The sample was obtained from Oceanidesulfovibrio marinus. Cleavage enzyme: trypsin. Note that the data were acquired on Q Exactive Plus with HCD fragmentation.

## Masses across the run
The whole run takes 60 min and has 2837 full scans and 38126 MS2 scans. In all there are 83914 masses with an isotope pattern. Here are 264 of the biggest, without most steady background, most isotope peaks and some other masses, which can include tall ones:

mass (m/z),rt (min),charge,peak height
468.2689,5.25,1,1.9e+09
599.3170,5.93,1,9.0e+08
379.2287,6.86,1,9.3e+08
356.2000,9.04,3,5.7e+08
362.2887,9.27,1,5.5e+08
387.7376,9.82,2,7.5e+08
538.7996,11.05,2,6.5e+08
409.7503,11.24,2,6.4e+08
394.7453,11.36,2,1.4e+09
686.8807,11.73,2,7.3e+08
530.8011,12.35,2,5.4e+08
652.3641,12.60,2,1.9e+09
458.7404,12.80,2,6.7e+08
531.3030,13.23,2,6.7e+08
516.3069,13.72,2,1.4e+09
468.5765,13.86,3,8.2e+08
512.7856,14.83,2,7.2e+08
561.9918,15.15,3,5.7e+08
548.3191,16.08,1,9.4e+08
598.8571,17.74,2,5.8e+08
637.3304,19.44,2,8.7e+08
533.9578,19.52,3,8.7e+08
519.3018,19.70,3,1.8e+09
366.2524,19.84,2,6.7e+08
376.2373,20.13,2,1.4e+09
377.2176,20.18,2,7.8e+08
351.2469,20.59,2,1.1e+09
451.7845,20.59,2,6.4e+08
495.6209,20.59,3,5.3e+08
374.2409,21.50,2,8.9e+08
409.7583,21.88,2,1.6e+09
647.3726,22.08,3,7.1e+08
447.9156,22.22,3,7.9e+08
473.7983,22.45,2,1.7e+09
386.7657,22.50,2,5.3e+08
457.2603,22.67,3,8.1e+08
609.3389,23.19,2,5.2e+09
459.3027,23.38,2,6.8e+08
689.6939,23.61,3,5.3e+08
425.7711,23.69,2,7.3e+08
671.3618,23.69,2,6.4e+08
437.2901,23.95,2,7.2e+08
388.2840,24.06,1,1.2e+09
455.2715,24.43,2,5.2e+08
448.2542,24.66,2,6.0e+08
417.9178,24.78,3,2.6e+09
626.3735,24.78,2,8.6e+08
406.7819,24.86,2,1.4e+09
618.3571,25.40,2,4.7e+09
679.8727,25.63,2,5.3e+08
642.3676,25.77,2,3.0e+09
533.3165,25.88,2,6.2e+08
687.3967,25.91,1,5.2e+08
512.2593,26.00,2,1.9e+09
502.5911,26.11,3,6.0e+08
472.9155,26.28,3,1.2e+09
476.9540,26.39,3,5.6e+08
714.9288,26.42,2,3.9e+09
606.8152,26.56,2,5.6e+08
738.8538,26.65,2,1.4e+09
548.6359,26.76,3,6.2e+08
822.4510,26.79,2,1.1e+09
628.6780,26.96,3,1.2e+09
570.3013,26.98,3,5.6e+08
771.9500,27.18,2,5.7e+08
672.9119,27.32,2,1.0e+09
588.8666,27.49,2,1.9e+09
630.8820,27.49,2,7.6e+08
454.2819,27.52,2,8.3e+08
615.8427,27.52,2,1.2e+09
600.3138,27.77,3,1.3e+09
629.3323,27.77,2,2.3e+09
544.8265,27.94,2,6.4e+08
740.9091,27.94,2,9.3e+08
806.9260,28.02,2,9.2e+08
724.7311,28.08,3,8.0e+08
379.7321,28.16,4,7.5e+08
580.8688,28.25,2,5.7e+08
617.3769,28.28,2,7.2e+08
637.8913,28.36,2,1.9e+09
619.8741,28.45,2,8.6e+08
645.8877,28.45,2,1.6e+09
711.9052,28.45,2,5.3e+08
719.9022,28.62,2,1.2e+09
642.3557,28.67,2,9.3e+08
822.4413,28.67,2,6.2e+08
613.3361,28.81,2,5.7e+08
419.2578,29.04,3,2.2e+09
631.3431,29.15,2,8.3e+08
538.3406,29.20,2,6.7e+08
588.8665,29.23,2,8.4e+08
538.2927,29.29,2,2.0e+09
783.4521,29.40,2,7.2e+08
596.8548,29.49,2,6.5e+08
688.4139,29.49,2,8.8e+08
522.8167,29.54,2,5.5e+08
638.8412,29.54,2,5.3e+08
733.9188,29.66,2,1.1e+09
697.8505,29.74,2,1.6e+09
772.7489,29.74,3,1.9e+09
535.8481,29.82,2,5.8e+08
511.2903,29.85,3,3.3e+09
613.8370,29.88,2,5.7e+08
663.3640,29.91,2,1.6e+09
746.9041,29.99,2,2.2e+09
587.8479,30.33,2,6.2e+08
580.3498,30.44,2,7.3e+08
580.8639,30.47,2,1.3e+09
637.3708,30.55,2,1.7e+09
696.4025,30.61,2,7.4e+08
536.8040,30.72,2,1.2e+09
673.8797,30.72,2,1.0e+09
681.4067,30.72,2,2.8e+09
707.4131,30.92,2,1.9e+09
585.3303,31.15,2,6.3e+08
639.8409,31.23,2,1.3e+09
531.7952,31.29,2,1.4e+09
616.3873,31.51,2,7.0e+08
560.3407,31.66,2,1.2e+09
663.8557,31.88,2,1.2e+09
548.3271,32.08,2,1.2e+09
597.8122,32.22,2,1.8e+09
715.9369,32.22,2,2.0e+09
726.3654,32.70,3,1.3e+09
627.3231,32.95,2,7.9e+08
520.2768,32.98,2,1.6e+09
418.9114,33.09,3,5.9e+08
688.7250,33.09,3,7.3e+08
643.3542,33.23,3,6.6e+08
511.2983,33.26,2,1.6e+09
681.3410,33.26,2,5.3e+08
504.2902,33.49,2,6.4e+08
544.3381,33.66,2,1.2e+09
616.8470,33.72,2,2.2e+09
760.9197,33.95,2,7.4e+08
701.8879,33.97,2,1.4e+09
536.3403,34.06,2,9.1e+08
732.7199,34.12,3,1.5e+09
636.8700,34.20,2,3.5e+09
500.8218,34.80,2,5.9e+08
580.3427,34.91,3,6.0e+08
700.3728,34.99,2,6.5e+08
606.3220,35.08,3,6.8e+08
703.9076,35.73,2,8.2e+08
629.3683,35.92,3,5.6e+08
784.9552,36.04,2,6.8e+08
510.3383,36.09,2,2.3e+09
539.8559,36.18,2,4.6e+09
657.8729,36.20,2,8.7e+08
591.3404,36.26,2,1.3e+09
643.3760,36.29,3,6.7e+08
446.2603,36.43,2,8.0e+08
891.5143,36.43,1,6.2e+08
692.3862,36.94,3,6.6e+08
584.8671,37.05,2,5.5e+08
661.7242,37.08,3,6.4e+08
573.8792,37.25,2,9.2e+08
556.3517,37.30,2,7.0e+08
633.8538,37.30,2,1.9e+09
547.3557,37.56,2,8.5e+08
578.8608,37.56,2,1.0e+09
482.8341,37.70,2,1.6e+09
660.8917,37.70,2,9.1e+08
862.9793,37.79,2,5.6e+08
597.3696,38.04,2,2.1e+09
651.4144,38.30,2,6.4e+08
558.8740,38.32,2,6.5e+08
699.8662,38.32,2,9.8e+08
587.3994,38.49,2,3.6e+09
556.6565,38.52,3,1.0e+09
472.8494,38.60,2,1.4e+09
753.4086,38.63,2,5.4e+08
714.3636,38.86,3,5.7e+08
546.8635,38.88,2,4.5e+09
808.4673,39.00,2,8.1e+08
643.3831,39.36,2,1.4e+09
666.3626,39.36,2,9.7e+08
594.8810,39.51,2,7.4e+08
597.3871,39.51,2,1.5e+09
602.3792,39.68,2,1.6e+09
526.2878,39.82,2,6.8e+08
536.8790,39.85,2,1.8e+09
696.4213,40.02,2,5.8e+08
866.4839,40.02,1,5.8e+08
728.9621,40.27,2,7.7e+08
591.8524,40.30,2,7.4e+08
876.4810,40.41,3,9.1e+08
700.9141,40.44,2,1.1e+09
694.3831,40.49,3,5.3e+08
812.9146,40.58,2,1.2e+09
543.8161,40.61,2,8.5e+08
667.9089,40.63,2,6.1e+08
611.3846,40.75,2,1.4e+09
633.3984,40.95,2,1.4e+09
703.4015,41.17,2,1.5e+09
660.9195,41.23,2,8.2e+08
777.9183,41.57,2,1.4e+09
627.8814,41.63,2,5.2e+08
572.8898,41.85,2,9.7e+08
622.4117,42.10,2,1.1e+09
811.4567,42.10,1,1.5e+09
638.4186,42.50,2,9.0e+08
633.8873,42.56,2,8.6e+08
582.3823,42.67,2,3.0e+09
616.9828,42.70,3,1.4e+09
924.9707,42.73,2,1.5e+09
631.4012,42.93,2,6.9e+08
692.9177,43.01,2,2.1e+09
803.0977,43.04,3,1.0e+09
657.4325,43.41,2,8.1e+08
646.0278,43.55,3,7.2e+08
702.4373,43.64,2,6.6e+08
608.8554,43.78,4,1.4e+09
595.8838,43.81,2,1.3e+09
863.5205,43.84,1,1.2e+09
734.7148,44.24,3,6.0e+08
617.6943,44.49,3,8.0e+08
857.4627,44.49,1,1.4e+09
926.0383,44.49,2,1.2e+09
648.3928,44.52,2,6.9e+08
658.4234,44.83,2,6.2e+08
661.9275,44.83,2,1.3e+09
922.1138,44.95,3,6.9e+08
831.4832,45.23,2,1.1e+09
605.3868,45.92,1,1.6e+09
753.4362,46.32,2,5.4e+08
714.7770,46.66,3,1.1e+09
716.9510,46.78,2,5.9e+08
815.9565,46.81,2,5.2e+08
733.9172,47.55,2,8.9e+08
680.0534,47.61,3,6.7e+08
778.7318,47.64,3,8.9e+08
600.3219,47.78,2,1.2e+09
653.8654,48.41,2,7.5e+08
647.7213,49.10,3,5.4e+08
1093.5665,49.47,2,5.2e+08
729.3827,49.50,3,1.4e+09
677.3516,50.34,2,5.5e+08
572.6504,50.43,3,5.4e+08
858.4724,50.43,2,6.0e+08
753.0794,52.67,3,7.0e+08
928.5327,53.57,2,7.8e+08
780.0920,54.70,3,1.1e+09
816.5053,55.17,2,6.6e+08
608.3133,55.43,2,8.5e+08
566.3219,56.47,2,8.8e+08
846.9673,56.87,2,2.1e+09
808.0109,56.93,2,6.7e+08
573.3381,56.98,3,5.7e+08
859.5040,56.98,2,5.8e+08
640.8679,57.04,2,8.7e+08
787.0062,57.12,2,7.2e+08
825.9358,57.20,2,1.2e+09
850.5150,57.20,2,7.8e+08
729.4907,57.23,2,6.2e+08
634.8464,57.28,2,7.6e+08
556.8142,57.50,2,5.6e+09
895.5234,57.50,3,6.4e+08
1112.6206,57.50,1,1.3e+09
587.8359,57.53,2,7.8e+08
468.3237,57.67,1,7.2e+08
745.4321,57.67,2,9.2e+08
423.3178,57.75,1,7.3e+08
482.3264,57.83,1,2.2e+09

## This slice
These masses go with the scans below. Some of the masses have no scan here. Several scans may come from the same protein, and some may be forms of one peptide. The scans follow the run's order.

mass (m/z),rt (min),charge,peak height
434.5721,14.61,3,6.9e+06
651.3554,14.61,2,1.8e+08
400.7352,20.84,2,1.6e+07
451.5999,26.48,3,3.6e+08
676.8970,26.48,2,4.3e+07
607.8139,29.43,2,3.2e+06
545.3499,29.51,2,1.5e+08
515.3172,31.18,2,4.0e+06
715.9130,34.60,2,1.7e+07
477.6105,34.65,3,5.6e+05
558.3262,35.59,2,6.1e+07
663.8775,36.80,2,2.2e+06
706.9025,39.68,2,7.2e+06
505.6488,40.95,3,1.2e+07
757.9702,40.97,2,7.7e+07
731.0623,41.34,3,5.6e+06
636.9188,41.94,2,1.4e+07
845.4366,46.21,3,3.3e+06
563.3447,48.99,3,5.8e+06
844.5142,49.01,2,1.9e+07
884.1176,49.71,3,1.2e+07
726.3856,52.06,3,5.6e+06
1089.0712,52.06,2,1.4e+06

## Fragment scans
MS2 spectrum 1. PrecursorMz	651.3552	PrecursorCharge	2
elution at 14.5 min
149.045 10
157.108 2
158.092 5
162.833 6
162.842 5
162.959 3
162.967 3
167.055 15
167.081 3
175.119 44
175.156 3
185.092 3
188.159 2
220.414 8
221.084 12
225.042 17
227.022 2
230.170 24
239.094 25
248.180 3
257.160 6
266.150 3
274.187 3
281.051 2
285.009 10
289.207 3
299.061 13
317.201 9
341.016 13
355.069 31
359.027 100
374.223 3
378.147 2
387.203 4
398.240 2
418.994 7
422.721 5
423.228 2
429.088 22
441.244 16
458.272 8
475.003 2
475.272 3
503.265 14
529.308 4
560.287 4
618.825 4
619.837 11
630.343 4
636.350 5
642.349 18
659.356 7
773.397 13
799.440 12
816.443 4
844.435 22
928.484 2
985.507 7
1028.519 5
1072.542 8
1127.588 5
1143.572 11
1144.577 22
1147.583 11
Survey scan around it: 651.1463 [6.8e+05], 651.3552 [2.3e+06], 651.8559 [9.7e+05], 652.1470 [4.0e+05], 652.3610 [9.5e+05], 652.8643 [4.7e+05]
Match: [TMT6plex]-SGEGVNAPSVR (0.99)
From: Ferrous iron transport protein A (E8L03_08720, A0ABX6NEL6)
Fragment assignments:
y1: 175.119
cleaved tag: 230.170
b7: 844.435
prec-H2O++: 642.349
y4-NH3: 441.244
b3: 503.265
b6: 773.397
y8: 799.440
b1: 317.201
y4: 458.272
b5: 659.356
y10: 985.507
y2-NH3: 257.160
b9: 1028.519
b10: 1127.588
y1-NH3: 158.092
y5: 529.308
b4: 560.287
a7: 816.443
b2: 374.223
a3: 475.272
a1: 289.207
y2: 274.187
y1-H2O: 157.108
y9: 928.484

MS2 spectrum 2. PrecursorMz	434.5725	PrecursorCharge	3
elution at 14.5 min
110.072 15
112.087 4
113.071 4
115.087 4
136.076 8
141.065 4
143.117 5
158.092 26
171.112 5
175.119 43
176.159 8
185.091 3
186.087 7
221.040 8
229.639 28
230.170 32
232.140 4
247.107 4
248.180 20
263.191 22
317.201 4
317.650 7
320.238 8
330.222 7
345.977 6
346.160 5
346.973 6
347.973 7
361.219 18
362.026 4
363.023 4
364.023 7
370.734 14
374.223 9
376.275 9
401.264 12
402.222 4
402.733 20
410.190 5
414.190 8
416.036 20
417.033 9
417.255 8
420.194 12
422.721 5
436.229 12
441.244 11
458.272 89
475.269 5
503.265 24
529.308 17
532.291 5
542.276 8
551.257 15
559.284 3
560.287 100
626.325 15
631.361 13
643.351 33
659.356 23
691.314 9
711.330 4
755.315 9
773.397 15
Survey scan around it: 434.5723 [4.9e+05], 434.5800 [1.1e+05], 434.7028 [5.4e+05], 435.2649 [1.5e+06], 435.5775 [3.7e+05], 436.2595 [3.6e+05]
The same neutral mass as scan 1, in a different charge state and at about the same time. Recurring here: that scan's b2, b3, b4, b5, b6, y1, y4 and y5.
Match: [TMT6plex]-SGEGVNAPSVR (0.99)
From: Ferrous iron transport protein A (E8L03_08720, A0ABX6NEL6)
Fragment assignments:
b4: 560.287
y4: 458.272
y1: 175.119
y6: 643.351
cleaved tag: 230.170
y4++: 229.639
y1-NH3: 158.092
b3: 503.265
b5: 659.356
y3: 361.219
y5: 529.308
y6-NH3: 626.325
b6: 773.397
a5: 631.361
y4-NH3: 441.244
b2: 374.223
b4-H2O: 542.276
int NA: 186.087
a3: 475.269
a4: 532.291
b1: 317.201
imm R-NH3: 112.087
int PS: 185.091

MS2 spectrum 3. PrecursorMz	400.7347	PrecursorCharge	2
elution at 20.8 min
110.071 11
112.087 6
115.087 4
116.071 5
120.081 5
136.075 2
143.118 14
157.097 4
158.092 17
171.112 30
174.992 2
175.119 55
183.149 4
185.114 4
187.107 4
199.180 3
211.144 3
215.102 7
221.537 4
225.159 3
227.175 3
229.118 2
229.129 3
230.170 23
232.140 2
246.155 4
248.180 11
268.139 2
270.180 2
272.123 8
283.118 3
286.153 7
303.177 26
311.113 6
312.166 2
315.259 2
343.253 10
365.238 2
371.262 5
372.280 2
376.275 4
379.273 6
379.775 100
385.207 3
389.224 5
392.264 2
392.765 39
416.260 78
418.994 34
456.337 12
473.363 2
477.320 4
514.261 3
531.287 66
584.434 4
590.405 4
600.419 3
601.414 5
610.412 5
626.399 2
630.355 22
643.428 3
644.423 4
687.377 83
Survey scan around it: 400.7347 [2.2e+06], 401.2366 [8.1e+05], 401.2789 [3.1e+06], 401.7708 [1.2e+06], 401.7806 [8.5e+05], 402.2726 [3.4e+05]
Match: LGVDLGAR (0.99)
From: Ferrous iron transport protein A (E8L03_08720, A0ABX6NEL6)
Fragment assignments:
y7: 687.377
y4: 416.260
y5: 531.287
y1: 175.119
b2: 171.112
y3: 303.177
y6: 630.355
y1-NH3: 158.092
a2: 143.118
int GVD: 272.123
y3-NH3: 286.153
int VD: 215.102
imm R-NH3: 112.087
int VD-CO: 187.107
int GV: 157.097
y2: 246.155
b4: 385.207
y5-NH3: 514.261
y2-NH3: 229.129
int DL: 229.118
b3: 270.180

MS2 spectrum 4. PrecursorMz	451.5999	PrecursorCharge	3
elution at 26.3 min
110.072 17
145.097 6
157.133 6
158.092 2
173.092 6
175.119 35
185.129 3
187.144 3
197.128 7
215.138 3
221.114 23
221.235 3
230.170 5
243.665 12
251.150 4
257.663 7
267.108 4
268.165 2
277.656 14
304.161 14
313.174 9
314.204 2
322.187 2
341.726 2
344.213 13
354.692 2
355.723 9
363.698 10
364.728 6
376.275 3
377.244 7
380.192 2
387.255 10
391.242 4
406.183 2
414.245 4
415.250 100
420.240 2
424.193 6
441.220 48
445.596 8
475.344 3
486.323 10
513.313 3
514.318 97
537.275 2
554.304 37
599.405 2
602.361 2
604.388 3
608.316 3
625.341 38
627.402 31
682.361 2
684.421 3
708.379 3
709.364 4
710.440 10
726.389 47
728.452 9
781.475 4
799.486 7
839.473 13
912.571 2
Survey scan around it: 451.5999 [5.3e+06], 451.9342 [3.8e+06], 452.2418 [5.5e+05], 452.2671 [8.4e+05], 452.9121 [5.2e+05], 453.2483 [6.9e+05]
Match: [TMT6plex]-NAVLTALHER (0.99)
From: Nitroreductase family protein (E8L03_16535, A0ABX6NIN8)
Fragment assignments:
b2: 415.250
b3: 514.318
y3: 441.220
y6: 726.389
y5: 625.341
y4: 554.304
y1: 175.119
b4: 627.402
y3++: 221.114
imm H: 110.072
y4++: 277.656
y2: 304.161
y7: 839.473
b1: 344.213
y6++: 363.698
b5-H2O: 710.440
a2: 387.255
a3: 486.323
b5: 728.452
y5++: 313.174
prec-H2O+++: 445.596
b6: 799.486
int LT-H2O: 197.128
y3-NH3: 424.193
int AL-CO: 157.133
int TA-CO: 145.097
int TA: 173.092
cleaved tag: 230.170
b6-H2O: 781.475
y6-NH3: 709.364
int LH: 251.150
int HE: 267.108
int LT-CO: 187.144
int AL: 185.129
int LT: 215.138
y5-NH3: 608.316
y6-H2O: 708.379
y1-NH3: 158.092
b7: 912.571
int ALH: 322.187
y4-NH3: 537.275
a4: 599.405
y7++: 420.240
int LHE: 380.192
y6-H2O++: 354.692

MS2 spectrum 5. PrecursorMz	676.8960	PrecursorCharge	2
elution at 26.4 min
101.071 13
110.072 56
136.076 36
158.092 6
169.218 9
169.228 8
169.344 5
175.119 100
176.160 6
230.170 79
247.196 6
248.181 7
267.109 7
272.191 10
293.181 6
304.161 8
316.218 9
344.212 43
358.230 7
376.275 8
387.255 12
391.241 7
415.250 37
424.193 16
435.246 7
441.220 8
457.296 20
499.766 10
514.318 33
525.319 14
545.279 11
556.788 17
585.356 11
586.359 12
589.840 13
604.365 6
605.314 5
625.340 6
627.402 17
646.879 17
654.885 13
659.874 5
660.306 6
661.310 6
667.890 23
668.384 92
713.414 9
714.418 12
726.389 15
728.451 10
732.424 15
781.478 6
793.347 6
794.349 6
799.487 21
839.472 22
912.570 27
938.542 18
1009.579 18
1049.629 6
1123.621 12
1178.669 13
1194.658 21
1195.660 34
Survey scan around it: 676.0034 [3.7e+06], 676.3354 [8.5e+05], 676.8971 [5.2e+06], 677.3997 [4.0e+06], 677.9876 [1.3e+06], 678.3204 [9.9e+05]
The same neutral mass as scan 4, in a different charge state and at about the same time. Recurring here: that scan's b6, b7, y1, y2, y3, y5, y6 and y7.
Match: [TMT6plex]-NAVLTALHER (0.99)
From: Nitroreductase family protein (E8L03_16535, A0ABX6NIN8)
Fragment assignments:
y1: 175.119
prec-NH3++: 668.384
cleaved tag: 230.170
imm H: 110.072
b1: 344.212
b2: 415.250
b3: 514.318
b7: 912.570
prec-H2O++: 667.890
y7: 839.472
b6: 799.487
y8: 938.542
y9: 1009.579
b4: 627.402
y3-NH3: 424.193
y6: 726.389
b8++: 525.319
b9: 1178.669
b9++: 589.840
a2: 387.255
b5: 728.451
a1: 316.218
y2: 304.161
y3: 441.220
int HE: 267.109
y5: 625.340
b6-H2O: 781.478
b8: 1049.629
y1-NH3: 158.092

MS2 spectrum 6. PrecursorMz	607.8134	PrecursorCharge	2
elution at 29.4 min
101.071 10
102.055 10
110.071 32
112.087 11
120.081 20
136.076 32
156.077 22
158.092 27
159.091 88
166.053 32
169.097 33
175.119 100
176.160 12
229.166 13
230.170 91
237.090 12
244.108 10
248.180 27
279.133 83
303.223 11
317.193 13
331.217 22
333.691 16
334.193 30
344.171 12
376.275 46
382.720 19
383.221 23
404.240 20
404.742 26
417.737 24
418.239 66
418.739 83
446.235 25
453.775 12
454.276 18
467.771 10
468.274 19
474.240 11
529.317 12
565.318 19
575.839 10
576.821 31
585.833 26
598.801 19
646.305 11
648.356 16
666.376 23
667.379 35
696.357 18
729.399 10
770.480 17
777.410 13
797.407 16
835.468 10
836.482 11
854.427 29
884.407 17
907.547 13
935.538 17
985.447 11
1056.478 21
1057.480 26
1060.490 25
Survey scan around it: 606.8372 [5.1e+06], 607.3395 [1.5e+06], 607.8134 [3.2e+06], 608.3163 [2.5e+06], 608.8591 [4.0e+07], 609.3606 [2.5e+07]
Match: [TMT6plex]-TYAMTGWR (0.99)
From: Aminotransferase (E8L03_07495, A0ABX6NGE0)
Fragment assignments:
y1: 175.119
cleaved tag: 230.170
imm W: 159.091
imm Y: 136.076
b6: 854.427
y1-NH3: 158.092
b1: 331.217
b3: 565.318
b4: 696.357
y7: 884.407
b5: 797.407
y2-NH3: 344.171
imm R-NH3: 112.087
a1: 303.223

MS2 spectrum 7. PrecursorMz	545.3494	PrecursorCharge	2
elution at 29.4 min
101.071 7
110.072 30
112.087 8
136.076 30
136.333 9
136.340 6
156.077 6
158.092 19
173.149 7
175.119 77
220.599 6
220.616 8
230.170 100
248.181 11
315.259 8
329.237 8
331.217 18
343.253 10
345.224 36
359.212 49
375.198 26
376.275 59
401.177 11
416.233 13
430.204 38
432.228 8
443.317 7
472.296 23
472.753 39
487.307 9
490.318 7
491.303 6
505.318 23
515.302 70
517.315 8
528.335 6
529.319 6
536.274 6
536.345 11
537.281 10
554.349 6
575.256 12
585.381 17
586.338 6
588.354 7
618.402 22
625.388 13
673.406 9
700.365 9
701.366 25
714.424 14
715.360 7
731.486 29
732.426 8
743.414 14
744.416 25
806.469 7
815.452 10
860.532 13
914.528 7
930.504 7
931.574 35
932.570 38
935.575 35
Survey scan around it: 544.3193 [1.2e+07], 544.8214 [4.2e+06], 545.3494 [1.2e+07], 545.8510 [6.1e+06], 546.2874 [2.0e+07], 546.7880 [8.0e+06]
Match: RTTLIEK[TMT6plex] (0.75); alternatively other (0.25)
From: AAA family ATPase (DQK91_09810, A0A6P1ZH46), if the peptide is right
Fragment assignments:
cleaved tag: 230.170
y1: 376.275
y4: 731.486
y2: 505.318
y3: 618.402
prec-H2O++: 536.345
y2-H2O: 487.307
imm R-NH3: 112.087

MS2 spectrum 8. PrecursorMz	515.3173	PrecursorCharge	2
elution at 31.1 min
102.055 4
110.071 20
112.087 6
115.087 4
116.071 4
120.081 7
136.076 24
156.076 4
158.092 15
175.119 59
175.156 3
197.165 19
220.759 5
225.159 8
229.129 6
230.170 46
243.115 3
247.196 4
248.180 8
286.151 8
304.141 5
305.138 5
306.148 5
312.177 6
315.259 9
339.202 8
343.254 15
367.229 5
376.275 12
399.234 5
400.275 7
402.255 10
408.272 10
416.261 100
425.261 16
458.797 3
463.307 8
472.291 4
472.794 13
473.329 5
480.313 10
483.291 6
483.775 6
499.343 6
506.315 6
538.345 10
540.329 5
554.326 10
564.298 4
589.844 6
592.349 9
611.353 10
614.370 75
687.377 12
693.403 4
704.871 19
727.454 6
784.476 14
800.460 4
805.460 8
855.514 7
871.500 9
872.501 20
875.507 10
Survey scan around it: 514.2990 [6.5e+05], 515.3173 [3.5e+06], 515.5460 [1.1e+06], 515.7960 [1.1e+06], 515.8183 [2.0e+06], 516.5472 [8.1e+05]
Against scan 3, this peptide measures about 229.17 Da heavier. Shared peaks include scan 3's y1, y4 and y7. Moved by the same mass: scan 3's b2 to 400.275, b3 to 499.343, b4 to 614.370.
Match: [TMT6plex]-LGVDLGAR (0.99)
From: Ferrous iron transport protein A (E8L03_08720, A0ABX6NEL6)
Fragment assignments:
y4: 416.261
b4: 614.370
y1: 175.119
cleaved tag: 230.170
b1: 343.254
y1-NH3: 158.092
b6: 784.476
y7: 687.377
a1: 315.259
y3-NH3: 286.151
b2: 400.275
b7: 855.514
imm R-NH3: 112.087
prec-H2O++: 506.315
y2-NH3: 229.129
b3: 499.343
b5: 727.454
y4-NH3: 399.234

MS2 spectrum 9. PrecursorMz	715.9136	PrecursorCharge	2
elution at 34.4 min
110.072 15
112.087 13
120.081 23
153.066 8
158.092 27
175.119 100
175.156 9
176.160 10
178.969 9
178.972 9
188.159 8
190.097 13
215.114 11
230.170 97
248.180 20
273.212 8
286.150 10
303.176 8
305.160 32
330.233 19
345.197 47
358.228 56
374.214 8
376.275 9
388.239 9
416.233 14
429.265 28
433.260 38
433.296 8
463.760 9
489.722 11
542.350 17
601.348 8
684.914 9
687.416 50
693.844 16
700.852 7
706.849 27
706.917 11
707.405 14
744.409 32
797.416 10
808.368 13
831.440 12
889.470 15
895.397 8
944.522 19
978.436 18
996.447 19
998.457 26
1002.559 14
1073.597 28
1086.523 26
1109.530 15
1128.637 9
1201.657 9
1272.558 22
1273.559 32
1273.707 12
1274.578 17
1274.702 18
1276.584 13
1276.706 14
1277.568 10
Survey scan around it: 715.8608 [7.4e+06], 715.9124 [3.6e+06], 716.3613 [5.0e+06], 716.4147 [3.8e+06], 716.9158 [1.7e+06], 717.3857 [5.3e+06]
Match: [TMT6plex]-QALSDSLLAAGR (0.99)
From: Aminotransferase (E8L03_07495, A0ABX6NGE0)
Fragment assignments:
y1: 175.119
cleaved tag: 230.170
b1: 358.228
y7: 687.416
b5: 744.409
b2: 429.265
y11: 1073.597
y1-NH3: 158.092
b7: 944.522
a1: 330.233
b3: 542.350
y9: 889.470
y10: 1002.559
prec-NH3++: 707.405
imm R-NH3: 112.087
b6: 831.440
y2-NH3: 215.114
y3-NH3: 286.150
b9: 1128.637
y3: 303.176
y4: 374.214

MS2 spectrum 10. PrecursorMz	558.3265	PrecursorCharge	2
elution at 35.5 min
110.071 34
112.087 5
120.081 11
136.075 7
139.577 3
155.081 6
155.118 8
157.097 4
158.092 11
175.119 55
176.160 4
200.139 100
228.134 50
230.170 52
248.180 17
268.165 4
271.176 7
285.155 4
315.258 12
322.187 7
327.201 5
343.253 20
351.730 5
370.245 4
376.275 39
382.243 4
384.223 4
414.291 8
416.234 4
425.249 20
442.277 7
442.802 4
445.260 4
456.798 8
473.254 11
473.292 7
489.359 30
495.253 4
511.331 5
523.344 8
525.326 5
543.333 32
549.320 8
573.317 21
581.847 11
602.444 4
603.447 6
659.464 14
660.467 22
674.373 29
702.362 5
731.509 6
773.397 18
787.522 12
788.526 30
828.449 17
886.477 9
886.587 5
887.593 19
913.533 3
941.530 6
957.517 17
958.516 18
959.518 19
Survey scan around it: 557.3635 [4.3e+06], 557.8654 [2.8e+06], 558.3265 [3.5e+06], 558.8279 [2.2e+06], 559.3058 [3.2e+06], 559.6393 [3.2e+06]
Match: [TMT6plex]-LAEMPGLR (0.99)
From: Aminotransferase (E8L03_07495, A0ABX6NGE0)
Fragment assignments:
y1: 175.119
cleaved tag: 230.170
b3: 543.333
b4: 674.373
y5: 573.317
y4-NH3: 425.249
b1: 343.253
y7: 773.397
b6: 828.449
a1: 315.258
y1-NH3: 158.092
prec-H2O++: 549.320
b2: 414.291
y4: 442.277
y2-NH3: 271.176
b7: 941.530
y6: 702.362
imm R-NH3: 112.087
b3-H2O: 525.326
int PGL: 268.165
a7: 913.533

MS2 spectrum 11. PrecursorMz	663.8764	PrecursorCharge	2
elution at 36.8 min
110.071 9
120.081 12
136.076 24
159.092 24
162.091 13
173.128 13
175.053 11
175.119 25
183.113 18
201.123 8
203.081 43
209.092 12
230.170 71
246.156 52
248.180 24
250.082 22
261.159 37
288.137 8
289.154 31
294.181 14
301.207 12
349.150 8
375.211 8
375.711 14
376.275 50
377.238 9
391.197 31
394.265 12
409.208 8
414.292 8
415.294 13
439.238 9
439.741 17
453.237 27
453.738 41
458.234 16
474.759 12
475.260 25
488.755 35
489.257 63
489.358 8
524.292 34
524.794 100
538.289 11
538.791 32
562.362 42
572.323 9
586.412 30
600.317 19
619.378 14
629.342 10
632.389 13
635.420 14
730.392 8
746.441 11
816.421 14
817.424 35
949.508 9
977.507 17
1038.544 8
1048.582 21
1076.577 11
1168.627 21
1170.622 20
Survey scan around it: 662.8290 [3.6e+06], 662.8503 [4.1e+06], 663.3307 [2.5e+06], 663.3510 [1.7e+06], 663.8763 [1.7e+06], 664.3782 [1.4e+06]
Match: [TMT6plex]-M[Oxidation]YSPNLK[TMT6plex] (0.85); alternatively other (0.15)
From: Uncharacterized protein (E8L03_02355, A0ABX6NE17)
Fragment assignments:
cleaved tag: 230.170
y1: 376.275
imm Y: 136.076
y2: 489.358

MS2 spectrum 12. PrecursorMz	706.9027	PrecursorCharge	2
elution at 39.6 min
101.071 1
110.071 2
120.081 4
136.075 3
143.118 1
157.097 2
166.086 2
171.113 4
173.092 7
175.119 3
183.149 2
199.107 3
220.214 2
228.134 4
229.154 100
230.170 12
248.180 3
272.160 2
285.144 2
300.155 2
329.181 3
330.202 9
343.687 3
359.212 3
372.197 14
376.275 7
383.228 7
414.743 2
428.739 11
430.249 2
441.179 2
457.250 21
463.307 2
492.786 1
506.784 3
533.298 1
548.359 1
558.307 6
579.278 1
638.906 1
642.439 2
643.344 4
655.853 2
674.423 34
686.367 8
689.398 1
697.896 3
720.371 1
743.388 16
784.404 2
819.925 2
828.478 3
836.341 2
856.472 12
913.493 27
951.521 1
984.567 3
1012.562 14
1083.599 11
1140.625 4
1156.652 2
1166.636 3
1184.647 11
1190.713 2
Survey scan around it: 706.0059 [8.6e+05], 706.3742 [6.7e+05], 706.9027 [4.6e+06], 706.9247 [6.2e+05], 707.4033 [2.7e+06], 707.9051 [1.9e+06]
Match: [TMT6plex]-EAQQGLGVATPL (0.99)
From: Cytidylate kinase (cmk, A0ABX6NG19)
Fragment assignments:
y2: 229.154
b7: 913.493
b5: 743.388
b8: 1012.562
cleaved tag: 230.170
b6: 856.472
b9: 1083.599
b10: 1184.647
y3: 330.202
b4: 686.367
y4-H2O: 383.228
int AT: 173.092
b3: 558.307
int GLG: 228.134
int GL: 171.113
a8: 984.567
a6: 828.478
prec-H2O++: 697.896
int TP: 199.107
int GVAT: 329.181
b1: 359.212
b10-H2O: 1166.636
b2: 430.249
int GV: 157.097
a10: 1156.652
int VAT: 272.160
imm Q: 101.071
int GL-CO: 143.118

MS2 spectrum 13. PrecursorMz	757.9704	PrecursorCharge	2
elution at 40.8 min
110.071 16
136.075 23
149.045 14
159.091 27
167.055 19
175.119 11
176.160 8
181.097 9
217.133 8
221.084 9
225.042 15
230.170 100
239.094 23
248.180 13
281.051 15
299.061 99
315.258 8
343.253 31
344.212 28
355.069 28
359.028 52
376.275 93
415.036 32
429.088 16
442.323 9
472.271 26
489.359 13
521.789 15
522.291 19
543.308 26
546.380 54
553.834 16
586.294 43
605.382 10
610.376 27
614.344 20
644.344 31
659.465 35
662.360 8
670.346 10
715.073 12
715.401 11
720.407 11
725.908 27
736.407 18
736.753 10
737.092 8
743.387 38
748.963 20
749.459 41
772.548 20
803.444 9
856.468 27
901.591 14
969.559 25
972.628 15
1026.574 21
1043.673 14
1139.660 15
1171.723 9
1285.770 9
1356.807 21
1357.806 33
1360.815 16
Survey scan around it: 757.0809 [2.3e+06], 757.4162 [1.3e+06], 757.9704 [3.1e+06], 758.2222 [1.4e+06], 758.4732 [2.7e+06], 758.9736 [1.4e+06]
Match: [TMT6plex]-NQAAEILGIK[TMT6plex] (0.99)
From: AAA family ATPase (DQK91_09810, A0A6P1ZH46)
Fragment assignments:
cleaved tag: 230.170
y1: 376.275
y3: 546.380
prec-NH3++: 749.459
b5: 743.387
y4: 659.465
b1: 344.212
b6: 856.468
b2: 472.271
b3: 543.308
b7: 969.559
b8: 1026.574
prec-H2O++: 748.963
y5: 772.548
b4: 614.344
y7: 972.628
b9: 1139.660
y8: 1043.673
y6: 901.591
y2: 489.359
y9: 1171.723

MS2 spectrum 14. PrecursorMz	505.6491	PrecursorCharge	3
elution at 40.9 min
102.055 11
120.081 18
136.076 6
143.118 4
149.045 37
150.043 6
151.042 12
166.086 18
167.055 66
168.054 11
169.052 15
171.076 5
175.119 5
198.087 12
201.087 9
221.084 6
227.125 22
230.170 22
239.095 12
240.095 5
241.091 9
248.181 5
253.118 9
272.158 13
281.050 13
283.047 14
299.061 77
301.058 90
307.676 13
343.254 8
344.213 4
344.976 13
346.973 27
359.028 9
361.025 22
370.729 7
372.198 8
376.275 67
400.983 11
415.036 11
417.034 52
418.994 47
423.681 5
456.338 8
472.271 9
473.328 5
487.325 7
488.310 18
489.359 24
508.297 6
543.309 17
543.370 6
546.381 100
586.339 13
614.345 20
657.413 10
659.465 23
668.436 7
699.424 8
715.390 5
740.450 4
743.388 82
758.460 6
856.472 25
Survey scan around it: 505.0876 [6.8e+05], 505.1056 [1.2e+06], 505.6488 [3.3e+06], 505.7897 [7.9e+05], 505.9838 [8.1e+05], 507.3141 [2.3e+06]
Same neutral mass as scan 13, in a different charge state and at about the same time. Recurring here: that scan's b3, b4, b5, b6, y1, y2, y3 and y4.
Match: [TMT6plex]-NQAAEILGIK[TMT6plex] (0.99)
From: AAA family ATPase (DQK91_09810, A0A6P1ZH46)
Fragment assignments:
y3: 546.381
b5: 743.388
y1: 376.275
b6: 856.472
y2: 489.359
y4: 659.465
cleaved tag: 230.170
b4: 614.345
b3: 543.309
imm E: 102.055
b2: 472.271
a5: 715.390
b1: 344.213

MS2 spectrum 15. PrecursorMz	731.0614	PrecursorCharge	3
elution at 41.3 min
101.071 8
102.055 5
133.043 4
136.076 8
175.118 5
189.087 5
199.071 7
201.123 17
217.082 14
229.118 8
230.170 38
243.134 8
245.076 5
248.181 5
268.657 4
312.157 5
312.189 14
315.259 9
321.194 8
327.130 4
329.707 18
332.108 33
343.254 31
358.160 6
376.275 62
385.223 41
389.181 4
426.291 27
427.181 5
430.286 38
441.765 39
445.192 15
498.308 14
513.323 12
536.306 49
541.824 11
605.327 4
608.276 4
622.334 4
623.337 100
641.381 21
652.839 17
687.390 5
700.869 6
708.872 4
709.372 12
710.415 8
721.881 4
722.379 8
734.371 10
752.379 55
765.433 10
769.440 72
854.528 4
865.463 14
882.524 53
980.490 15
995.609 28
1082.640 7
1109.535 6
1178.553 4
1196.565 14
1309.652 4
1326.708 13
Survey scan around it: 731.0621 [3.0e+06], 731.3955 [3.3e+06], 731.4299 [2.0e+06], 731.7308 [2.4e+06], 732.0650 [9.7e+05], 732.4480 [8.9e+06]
Match: [TMT6plex]-PVSQQLLSEDLESC[Carbamidomethyl]K[TMT6plex] (0.99)
From: Uncharacterized protein (E8L03_02355, A0ABX6NE17)
Fragment assignments:
y3: 623.337
b5: 769.440
y1: 376.275
y4: 752.379
b6: 882.524
y2: 536.306
cleaved tag: 230.170
int SED: 332.108
b7: 995.609
b2: 426.291
b4: 641.381
int LS: 201.123
y6: 980.490
int LSED: 445.192
y8: 1196.565
y5: 865.463
int SE: 217.082
b10: 1326.708
b3: 513.323
y4-H2O: 734.371
imm Q: 101.071
int DL: 229.118
int LE: 243.134
b8: 1082.640
int SE-H2O: 199.071
int EDL: 358.160
y7: 1109.535
int ED: 245.076
int SE-CO: 189.087
imm E: 102.055
y9: 1309.652
y2++: 268.657
y8-H2O: 1178.553
a6: 854.528
imm C(cam): 133.043
y3-H2O: 605.327

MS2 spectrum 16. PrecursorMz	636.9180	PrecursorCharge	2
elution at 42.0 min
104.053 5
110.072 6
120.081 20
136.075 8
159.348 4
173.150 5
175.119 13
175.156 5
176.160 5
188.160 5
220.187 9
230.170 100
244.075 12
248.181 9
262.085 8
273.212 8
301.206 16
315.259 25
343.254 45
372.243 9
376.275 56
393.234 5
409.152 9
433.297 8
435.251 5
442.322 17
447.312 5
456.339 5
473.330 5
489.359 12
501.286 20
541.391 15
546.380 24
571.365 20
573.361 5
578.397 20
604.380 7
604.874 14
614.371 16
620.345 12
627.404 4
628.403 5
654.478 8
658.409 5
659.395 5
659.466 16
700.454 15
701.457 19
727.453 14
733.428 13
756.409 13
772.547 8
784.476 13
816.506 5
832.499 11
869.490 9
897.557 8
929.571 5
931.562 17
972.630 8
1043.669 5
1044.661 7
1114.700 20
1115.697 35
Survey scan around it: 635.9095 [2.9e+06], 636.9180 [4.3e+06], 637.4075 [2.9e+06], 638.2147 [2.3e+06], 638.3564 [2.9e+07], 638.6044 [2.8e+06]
Relative to scan 14, the neutral mass is about 242.10 Da lighter. The peaks in common include scan 14's y1, y2, y3 and y4. Shifted by that mass: scan 14's b3 to 301.206 (b1 here), b4 to 372.243 (b2 here), b5 to 501.286 (b3 here), b6 to 614.371 (b4 here).
Match: [TMT6plex]-AAEILGIK[TMT6plex] (0.80); alternatively [TMT6plex]-AAELLGLK[TMT6plex] (0.20)
Mass alone cannot separate the I and L versions.
From: AAA family ATPase (DQK91_09810, A0A6P1ZH46)
Fragment assignments (best match):
cleaved tag: 230.170
y1: 376.275
y3: 546.380
b3: 501.286
b4: 614.371
b1: 301.206
y4: 659.466
b5: 727.453
b6: 784.476
y2: 489.359
b2: 372.243
b7: 897.557
y7: 972.630
y5: 772.547
a1: 273.212
prec-NH3++: 628.403

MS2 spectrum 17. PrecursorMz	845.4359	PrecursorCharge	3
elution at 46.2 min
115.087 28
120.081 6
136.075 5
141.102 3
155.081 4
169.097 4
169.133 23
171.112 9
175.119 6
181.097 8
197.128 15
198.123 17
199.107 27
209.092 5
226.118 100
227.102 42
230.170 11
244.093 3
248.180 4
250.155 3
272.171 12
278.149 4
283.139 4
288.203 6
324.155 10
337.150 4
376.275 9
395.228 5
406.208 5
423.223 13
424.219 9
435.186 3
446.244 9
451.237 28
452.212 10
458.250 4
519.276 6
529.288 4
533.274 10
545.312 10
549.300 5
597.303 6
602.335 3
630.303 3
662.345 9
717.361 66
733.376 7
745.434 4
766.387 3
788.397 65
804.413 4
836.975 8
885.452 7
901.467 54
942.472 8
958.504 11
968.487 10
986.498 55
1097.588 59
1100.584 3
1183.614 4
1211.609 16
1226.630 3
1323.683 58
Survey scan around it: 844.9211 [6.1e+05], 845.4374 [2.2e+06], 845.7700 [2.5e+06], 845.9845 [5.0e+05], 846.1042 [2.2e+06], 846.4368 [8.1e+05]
Match: [TMT6plex]-SEVGDAPTPQPEPVPAGFAWPR (0.99)
From: AAA family ATPase (DQK91_09810, A0A6P1ZH46)
Fragment assignments:
int PQ: 226.118
b5: 717.361
b6: 788.397
y10: 1097.588
y12: 1323.683
b8: 986.498
y8: 901.467
int PE: 227.102
y8++: 451.237
int PT: 199.107
int PV-CO: 169.133
int PQ-CO: 198.123
b10: 1211.609
int PV: 197.128
int PEPV: 423.223
y2: 272.171
cleaved tag: 230.170
a8: 958.504
b8-H2O: 968.487
int PEP: 324.155
b3: 545.312
int PQPE: 452.212
b2: 446.244
int PTPQ: 424.219
int PT-CO: 171.112
y12++: 662.345
int PT-H2O: 181.097
y6: 733.376
b7: 885.452
y1: 175.119
imm F: 120.081
y10++: 549.300
int PE-H2O: 209.092
int AP: 169.097
y3: 458.250
y7: 804.413
a10: 1183.614
y4: 529.288
y14-NH3++: 766.387
int GDA: 244.093
int AP-CO: 141.102
int PAGFAW: 630.303
b4: 602.335
y11: 1226.630

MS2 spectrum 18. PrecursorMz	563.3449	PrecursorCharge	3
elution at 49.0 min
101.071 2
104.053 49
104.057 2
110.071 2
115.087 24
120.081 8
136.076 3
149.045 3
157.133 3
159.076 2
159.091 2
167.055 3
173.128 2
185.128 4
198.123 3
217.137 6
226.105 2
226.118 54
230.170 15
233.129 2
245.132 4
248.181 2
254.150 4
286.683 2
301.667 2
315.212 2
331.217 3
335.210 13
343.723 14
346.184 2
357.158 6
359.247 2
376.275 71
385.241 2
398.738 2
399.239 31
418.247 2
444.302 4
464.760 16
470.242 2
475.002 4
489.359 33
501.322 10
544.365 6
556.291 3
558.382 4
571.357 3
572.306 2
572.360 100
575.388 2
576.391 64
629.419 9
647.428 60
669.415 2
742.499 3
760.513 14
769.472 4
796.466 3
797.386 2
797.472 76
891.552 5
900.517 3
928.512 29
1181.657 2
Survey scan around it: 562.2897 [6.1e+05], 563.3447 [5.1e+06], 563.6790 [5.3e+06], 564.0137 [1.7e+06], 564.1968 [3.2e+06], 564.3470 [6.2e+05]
Match: [TMT6plex]-TLGAPQMLASLK[TMT6plex] (0.99)
From: Ferrous iron transport protein A (E8L03_08720, A0ABX6NEL6)
Fragment assignments:
b4: 572.360
b6: 797.472
y1: 376.275
y3: 576.391
y4: 647.428
int PQ: 226.118
imm M: 104.053
y2: 489.359
b7: 928.512
cleaved tag: 230.170
y5: 760.513
b3: 501.322
y4-H2O: 629.419
int ML-CO: 217.137
a4: 544.365
int PQM: 357.158
y6: 891.552
a6: 769.472
int LA: 185.128
int ML: 245.132
y3-H2O: 558.382
b2: 444.302
b1: 331.217
int PQ-CO: 198.123
a7: 900.517
int LA-CO: 157.133
y5-H2O: 742.499
int LASL: 385.241
int AS: 159.076
imm Q: 101.071
y1-NH3: 359.247
int PQML: 470.242
y4-H2O++: 315.212
b10-H2O: 1181.657
b5: 669.415

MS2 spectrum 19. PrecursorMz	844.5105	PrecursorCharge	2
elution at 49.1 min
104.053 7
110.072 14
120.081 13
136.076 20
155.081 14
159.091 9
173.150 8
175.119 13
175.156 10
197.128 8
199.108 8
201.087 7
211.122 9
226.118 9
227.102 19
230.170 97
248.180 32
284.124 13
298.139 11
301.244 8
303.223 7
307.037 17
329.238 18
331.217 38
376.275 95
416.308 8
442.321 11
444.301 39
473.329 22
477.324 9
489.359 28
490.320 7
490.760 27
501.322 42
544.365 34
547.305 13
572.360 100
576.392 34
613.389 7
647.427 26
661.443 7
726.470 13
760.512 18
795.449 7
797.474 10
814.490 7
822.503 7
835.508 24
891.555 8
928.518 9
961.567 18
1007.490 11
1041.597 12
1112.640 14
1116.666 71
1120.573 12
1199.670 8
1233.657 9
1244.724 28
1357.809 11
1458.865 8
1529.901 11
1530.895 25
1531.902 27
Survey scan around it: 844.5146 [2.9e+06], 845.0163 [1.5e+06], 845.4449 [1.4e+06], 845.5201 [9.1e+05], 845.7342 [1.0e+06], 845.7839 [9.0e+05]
Same neutral mass as scan 18, at another charge and at about the same time. The peaks in common include scan 18's b6, b7, y1, y2, y3, y4, y5 and y6.
Match: [TMT6plex]-TLGAPQMLASLK[TMT6plex] (0.99)
From: Ferrous iron transport protein A (E8L03_08720, A0ABX6NEL6)
Fragment assignments:
b4: 572.360
cleaved tag: 230.170
y1: 376.275
y8: 1116.666
b3: 501.322
b2: 444.301
b1: 331.217
a4: 544.365
y3: 576.392
y2: 489.359
y10: 1244.724
y4: 647.427
prec-H2O++: 835.508
a3: 473.329
y5: 760.512
b9: 1112.640
b8: 1041.597
y11: 1357.809
b6: 797.474
b7: 928.518
int PQ: 226.118
y6: 891.555
a2: 416.308
b10: 1199.670
imm M: 104.053
a1: 303.223

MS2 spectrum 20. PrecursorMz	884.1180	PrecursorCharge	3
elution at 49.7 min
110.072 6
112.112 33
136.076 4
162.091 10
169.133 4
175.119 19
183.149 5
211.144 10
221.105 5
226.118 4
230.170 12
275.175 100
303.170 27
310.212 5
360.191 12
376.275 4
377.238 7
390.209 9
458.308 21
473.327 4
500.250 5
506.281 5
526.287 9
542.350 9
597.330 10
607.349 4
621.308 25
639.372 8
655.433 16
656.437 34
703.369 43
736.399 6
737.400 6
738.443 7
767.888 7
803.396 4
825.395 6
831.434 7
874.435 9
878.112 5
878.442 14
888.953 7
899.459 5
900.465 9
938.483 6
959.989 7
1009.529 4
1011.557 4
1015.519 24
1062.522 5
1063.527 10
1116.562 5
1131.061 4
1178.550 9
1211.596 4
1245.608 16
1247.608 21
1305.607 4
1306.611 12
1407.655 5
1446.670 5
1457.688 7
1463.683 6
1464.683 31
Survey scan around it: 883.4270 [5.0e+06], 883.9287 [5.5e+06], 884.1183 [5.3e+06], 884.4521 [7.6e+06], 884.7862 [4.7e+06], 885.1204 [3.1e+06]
Match: [TMT6plex]-FEDGFIVRPDELEAAVNENTR (0.99)
From: Aminotransferase (E8L03_07495, A0ABX6NGE0)
Fragment assignments:
b10++: 703.369
b3: 621.308
y18++: 1015.519
y1: 175.119
y11: 1245.608
prec-NH3+++: 878.442
cleaved tag: 230.170
b8++: 597.330
y8: 874.435
y3: 390.209
b13++: 888.953
b11++: 767.888
y13: 1457.688
b1: 377.238
b15++: 959.989
b5: 825.395
b6: 938.483
b2: 506.281
prec-H2O+++: 878.112
y10: 1116.562
b18++: 1131.061
b16++: 1009.529
y7: 803.396

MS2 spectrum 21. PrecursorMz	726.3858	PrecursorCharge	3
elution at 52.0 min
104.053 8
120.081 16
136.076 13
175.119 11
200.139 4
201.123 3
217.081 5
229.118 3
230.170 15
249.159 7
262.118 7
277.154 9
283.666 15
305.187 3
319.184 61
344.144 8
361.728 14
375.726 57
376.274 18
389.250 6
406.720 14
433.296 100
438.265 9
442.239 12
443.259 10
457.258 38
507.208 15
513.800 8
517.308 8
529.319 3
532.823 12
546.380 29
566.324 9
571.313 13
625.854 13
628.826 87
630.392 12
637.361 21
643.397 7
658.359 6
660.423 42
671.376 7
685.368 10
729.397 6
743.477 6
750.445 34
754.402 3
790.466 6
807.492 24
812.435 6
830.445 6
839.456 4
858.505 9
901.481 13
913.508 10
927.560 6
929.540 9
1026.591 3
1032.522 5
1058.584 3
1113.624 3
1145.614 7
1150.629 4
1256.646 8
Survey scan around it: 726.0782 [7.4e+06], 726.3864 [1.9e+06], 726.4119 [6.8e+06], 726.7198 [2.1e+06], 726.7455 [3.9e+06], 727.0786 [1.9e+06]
Match: [TMT6plex]-LGEEATAMSEADILQTLR (0.90)
From: Cytidylate kinase (cmk, A0ABX6NG19)
Fragment assignments:
cleaved tag: 230.170
b7: 901.481
y5: 630.392
y1: 175.119
y7: 858.505
y8: 929.540
imm M: 104.053
y4: 517.308
y10: 1145.614
b6-H2O: 812.435
y6: 743.477
b6: 830.445
b5: 729.397
b4: 658.359
y3: 389.250
b8: 1032.522
y9: 1058.584
b3: 529.319
Likely also present: [TMT6plex]-AHQAIYLDDLFNLGK[TMT6plex] (3+, m/z 726.08): y1 376.274, y2 433.296, b2 438.265, y3 546.380, b3 566.324, b4 637.361, y4 660.423, b5 750.445, y5 807.492, b6 913.508, b7 1026.591, y8 1150.629, b9 1256.646

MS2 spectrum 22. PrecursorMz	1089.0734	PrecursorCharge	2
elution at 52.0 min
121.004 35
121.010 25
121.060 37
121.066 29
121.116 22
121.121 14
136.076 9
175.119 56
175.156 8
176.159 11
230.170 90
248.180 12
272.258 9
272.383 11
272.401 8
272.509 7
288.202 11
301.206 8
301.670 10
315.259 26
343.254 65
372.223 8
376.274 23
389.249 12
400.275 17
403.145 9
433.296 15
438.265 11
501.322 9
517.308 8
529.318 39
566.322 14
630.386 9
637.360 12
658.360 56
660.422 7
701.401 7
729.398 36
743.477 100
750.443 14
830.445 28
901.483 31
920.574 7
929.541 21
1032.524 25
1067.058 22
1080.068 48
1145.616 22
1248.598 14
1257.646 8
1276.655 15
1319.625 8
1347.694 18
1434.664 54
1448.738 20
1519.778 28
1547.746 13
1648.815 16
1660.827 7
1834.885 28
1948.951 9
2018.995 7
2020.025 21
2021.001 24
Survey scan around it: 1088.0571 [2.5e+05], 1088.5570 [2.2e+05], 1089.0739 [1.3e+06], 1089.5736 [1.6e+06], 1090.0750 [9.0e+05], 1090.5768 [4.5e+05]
The same neutral mass as scan 21, in a different charge state and at about the same time. Recurring here: scan 21's b7, b8, y1, y3, y4, y6, y8 and y10.
Match: [TMT6plex]-LGEEATAMSEADILQTLR (0.99)
From: Cytidylate kinase (cmk, A0ABX6NG19)
Fragment assignments:
y6: 743.477
cleaved tag: 230.170
b1: 343.254
b4: 658.360
y1: 175.119
b12: 1434.664
prec-H2O++: 1080.068
b3: 529.318
b5: 729.398
b7: 901.483
b6: 830.445
y14: 1519.778
y17: 1834.885
a1: 315.259
b8: 1032.524
y10: 1145.616
y8: 929.541
y13: 1448.738
y12: 1347.694
b2: 400.275
y15: 1648.815
y11: 1276.655
b10: 1248.598
b13: 1547.746
y3: 389.249
y2: 288.202
int SEAD: 403.145
a3: 501.322
y3-NH3: 372.223
y4: 517.308
b11: 1319.625
a5: 701.401
b14: 1660.827

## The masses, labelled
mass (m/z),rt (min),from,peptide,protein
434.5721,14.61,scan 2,[TMT6plex]-SGEGVNAPSVR,Ferrous iron transport protein A (A0ABX6NEL6)
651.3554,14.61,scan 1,[TMT6plex]-SGEGVNAPSVR,Ferrous iron transport protein A (A0ABX6NEL6)
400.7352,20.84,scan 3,LGVDLGAR,Ferrous iron transport protein A (A0ABX6NEL6)
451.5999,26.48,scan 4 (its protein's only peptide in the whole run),[TMT6plex]-NAVLTALHER,Nitroreductase family protein (A0ABX6NIN8) (rests on one peptide)
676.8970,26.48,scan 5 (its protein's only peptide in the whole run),[TMT6plex]-NAVLTALHER,Nitroreductase family protein (A0ABX6NIN8) (rests on one peptide)
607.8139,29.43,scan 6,[TMT6plex]-TYAMTGWR,Aminotransferase (A0ABX6NGE0)
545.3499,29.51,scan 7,RTTLIEK[TMT6plex] (uncertain),"AAA family ATPase (A0A6P1ZH46), if the peptide is right"
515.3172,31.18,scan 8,[TMT6plex]-LGVDLGAR,Ferrous iron transport protein A (A0ABX6NEL6)
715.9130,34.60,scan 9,[TMT6plex]-QALSDSLLAAGR,Aminotransferase (A0ABX6NGE0)
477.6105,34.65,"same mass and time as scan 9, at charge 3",[TMT6plex]-QALSDSLLAAGR,Aminotransferase (A0ABX6NGE0)
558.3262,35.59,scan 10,[TMT6plex]-LAEMPGLR,Aminotransferase (A0ABX6NGE0)
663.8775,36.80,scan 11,[TMT6plex]-M[Oxidation]YSPNLK[TMT6plex],Uncharacterized protein (A0ABX6NE17)
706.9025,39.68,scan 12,[TMT6plex]-EAQQGLGVATPL,cmk
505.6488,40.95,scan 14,[TMT6plex]-NQAAEILGIK[TMT6plex],AAA family ATPase (A0A6P1ZH46)
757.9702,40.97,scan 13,[TMT6plex]-NQAAEILGIK[TMT6plex],AAA family ATPase (A0A6P1ZH46)
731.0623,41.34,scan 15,[TMT6plex]-PVSQQLLSEDLESC[Carbamidomethyl]K[TMT6plex],Uncharacterized protein (A0ABX6NE17)
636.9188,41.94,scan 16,[TMT6plex]-AAEILGIK[TMT6plex] (I or L uncertain),AAA family ATPase (A0A6P1ZH46)
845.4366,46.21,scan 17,[TMT6plex]-SEVGDAPTPQPEPVPAGFAWPR,AAA family ATPase (A0A6P1ZH46)
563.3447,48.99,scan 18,[TMT6plex]-TLGAPQMLASLK[TMT6plex],Ferrous iron transport protein A (A0ABX6NEL6)
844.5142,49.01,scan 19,[TMT6plex]-TLGAPQMLASLK[TMT6plex],Ferrous iron transport protein A (A0ABX6NEL6)
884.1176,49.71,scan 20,[TMT6plex]-FEDGFIVRPDELEAAVNENTR,Aminotransferase (A0ABX6NGE0)
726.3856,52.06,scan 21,[TMT6plex]-LGEEATAMSEADILQTLR,cmk
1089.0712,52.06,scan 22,[TMT6plex]-LGEEATAMSEADILQTLR,cmk

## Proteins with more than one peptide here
- Scans 1, 2, 3, 8, 18 and 19: 3 peptides of Ferrous iron transport protein A (E8L03_08720, A0ABX6NEL6). These scans cover residues 33-40, 44-54 and 186-197 of its 251 residues.
- Scans 6, 9, 10 and 20: 4 peptides of Aminotransferase (E8L03_07495, A0ABX6NGE0). These scans cover residues 53-64, 123-143, 214-221 and 283-290 of its 369 residues.
- Scans 11 and 15: 2 peptides of Uncharacterized protein (E8L03_02355, A0ABX6NE17). These scans cover residues 210-216 and 231-245 of its 278 residues.
- Scans 12, 21 and 22: 2 peptides of Cytidylate kinase (cmk, A0ABX6NG19). These scans cover residues 48-65 and 115-126 of its 226 residues.
- Scans 13, 14, 16 and 17: 3 peptides of AAA family ATPase (DQK91_09810, A0A6P1ZH46). These scans cover residues 255-276 and 311-320 of its 335 residues. Scan 7 may belong here too.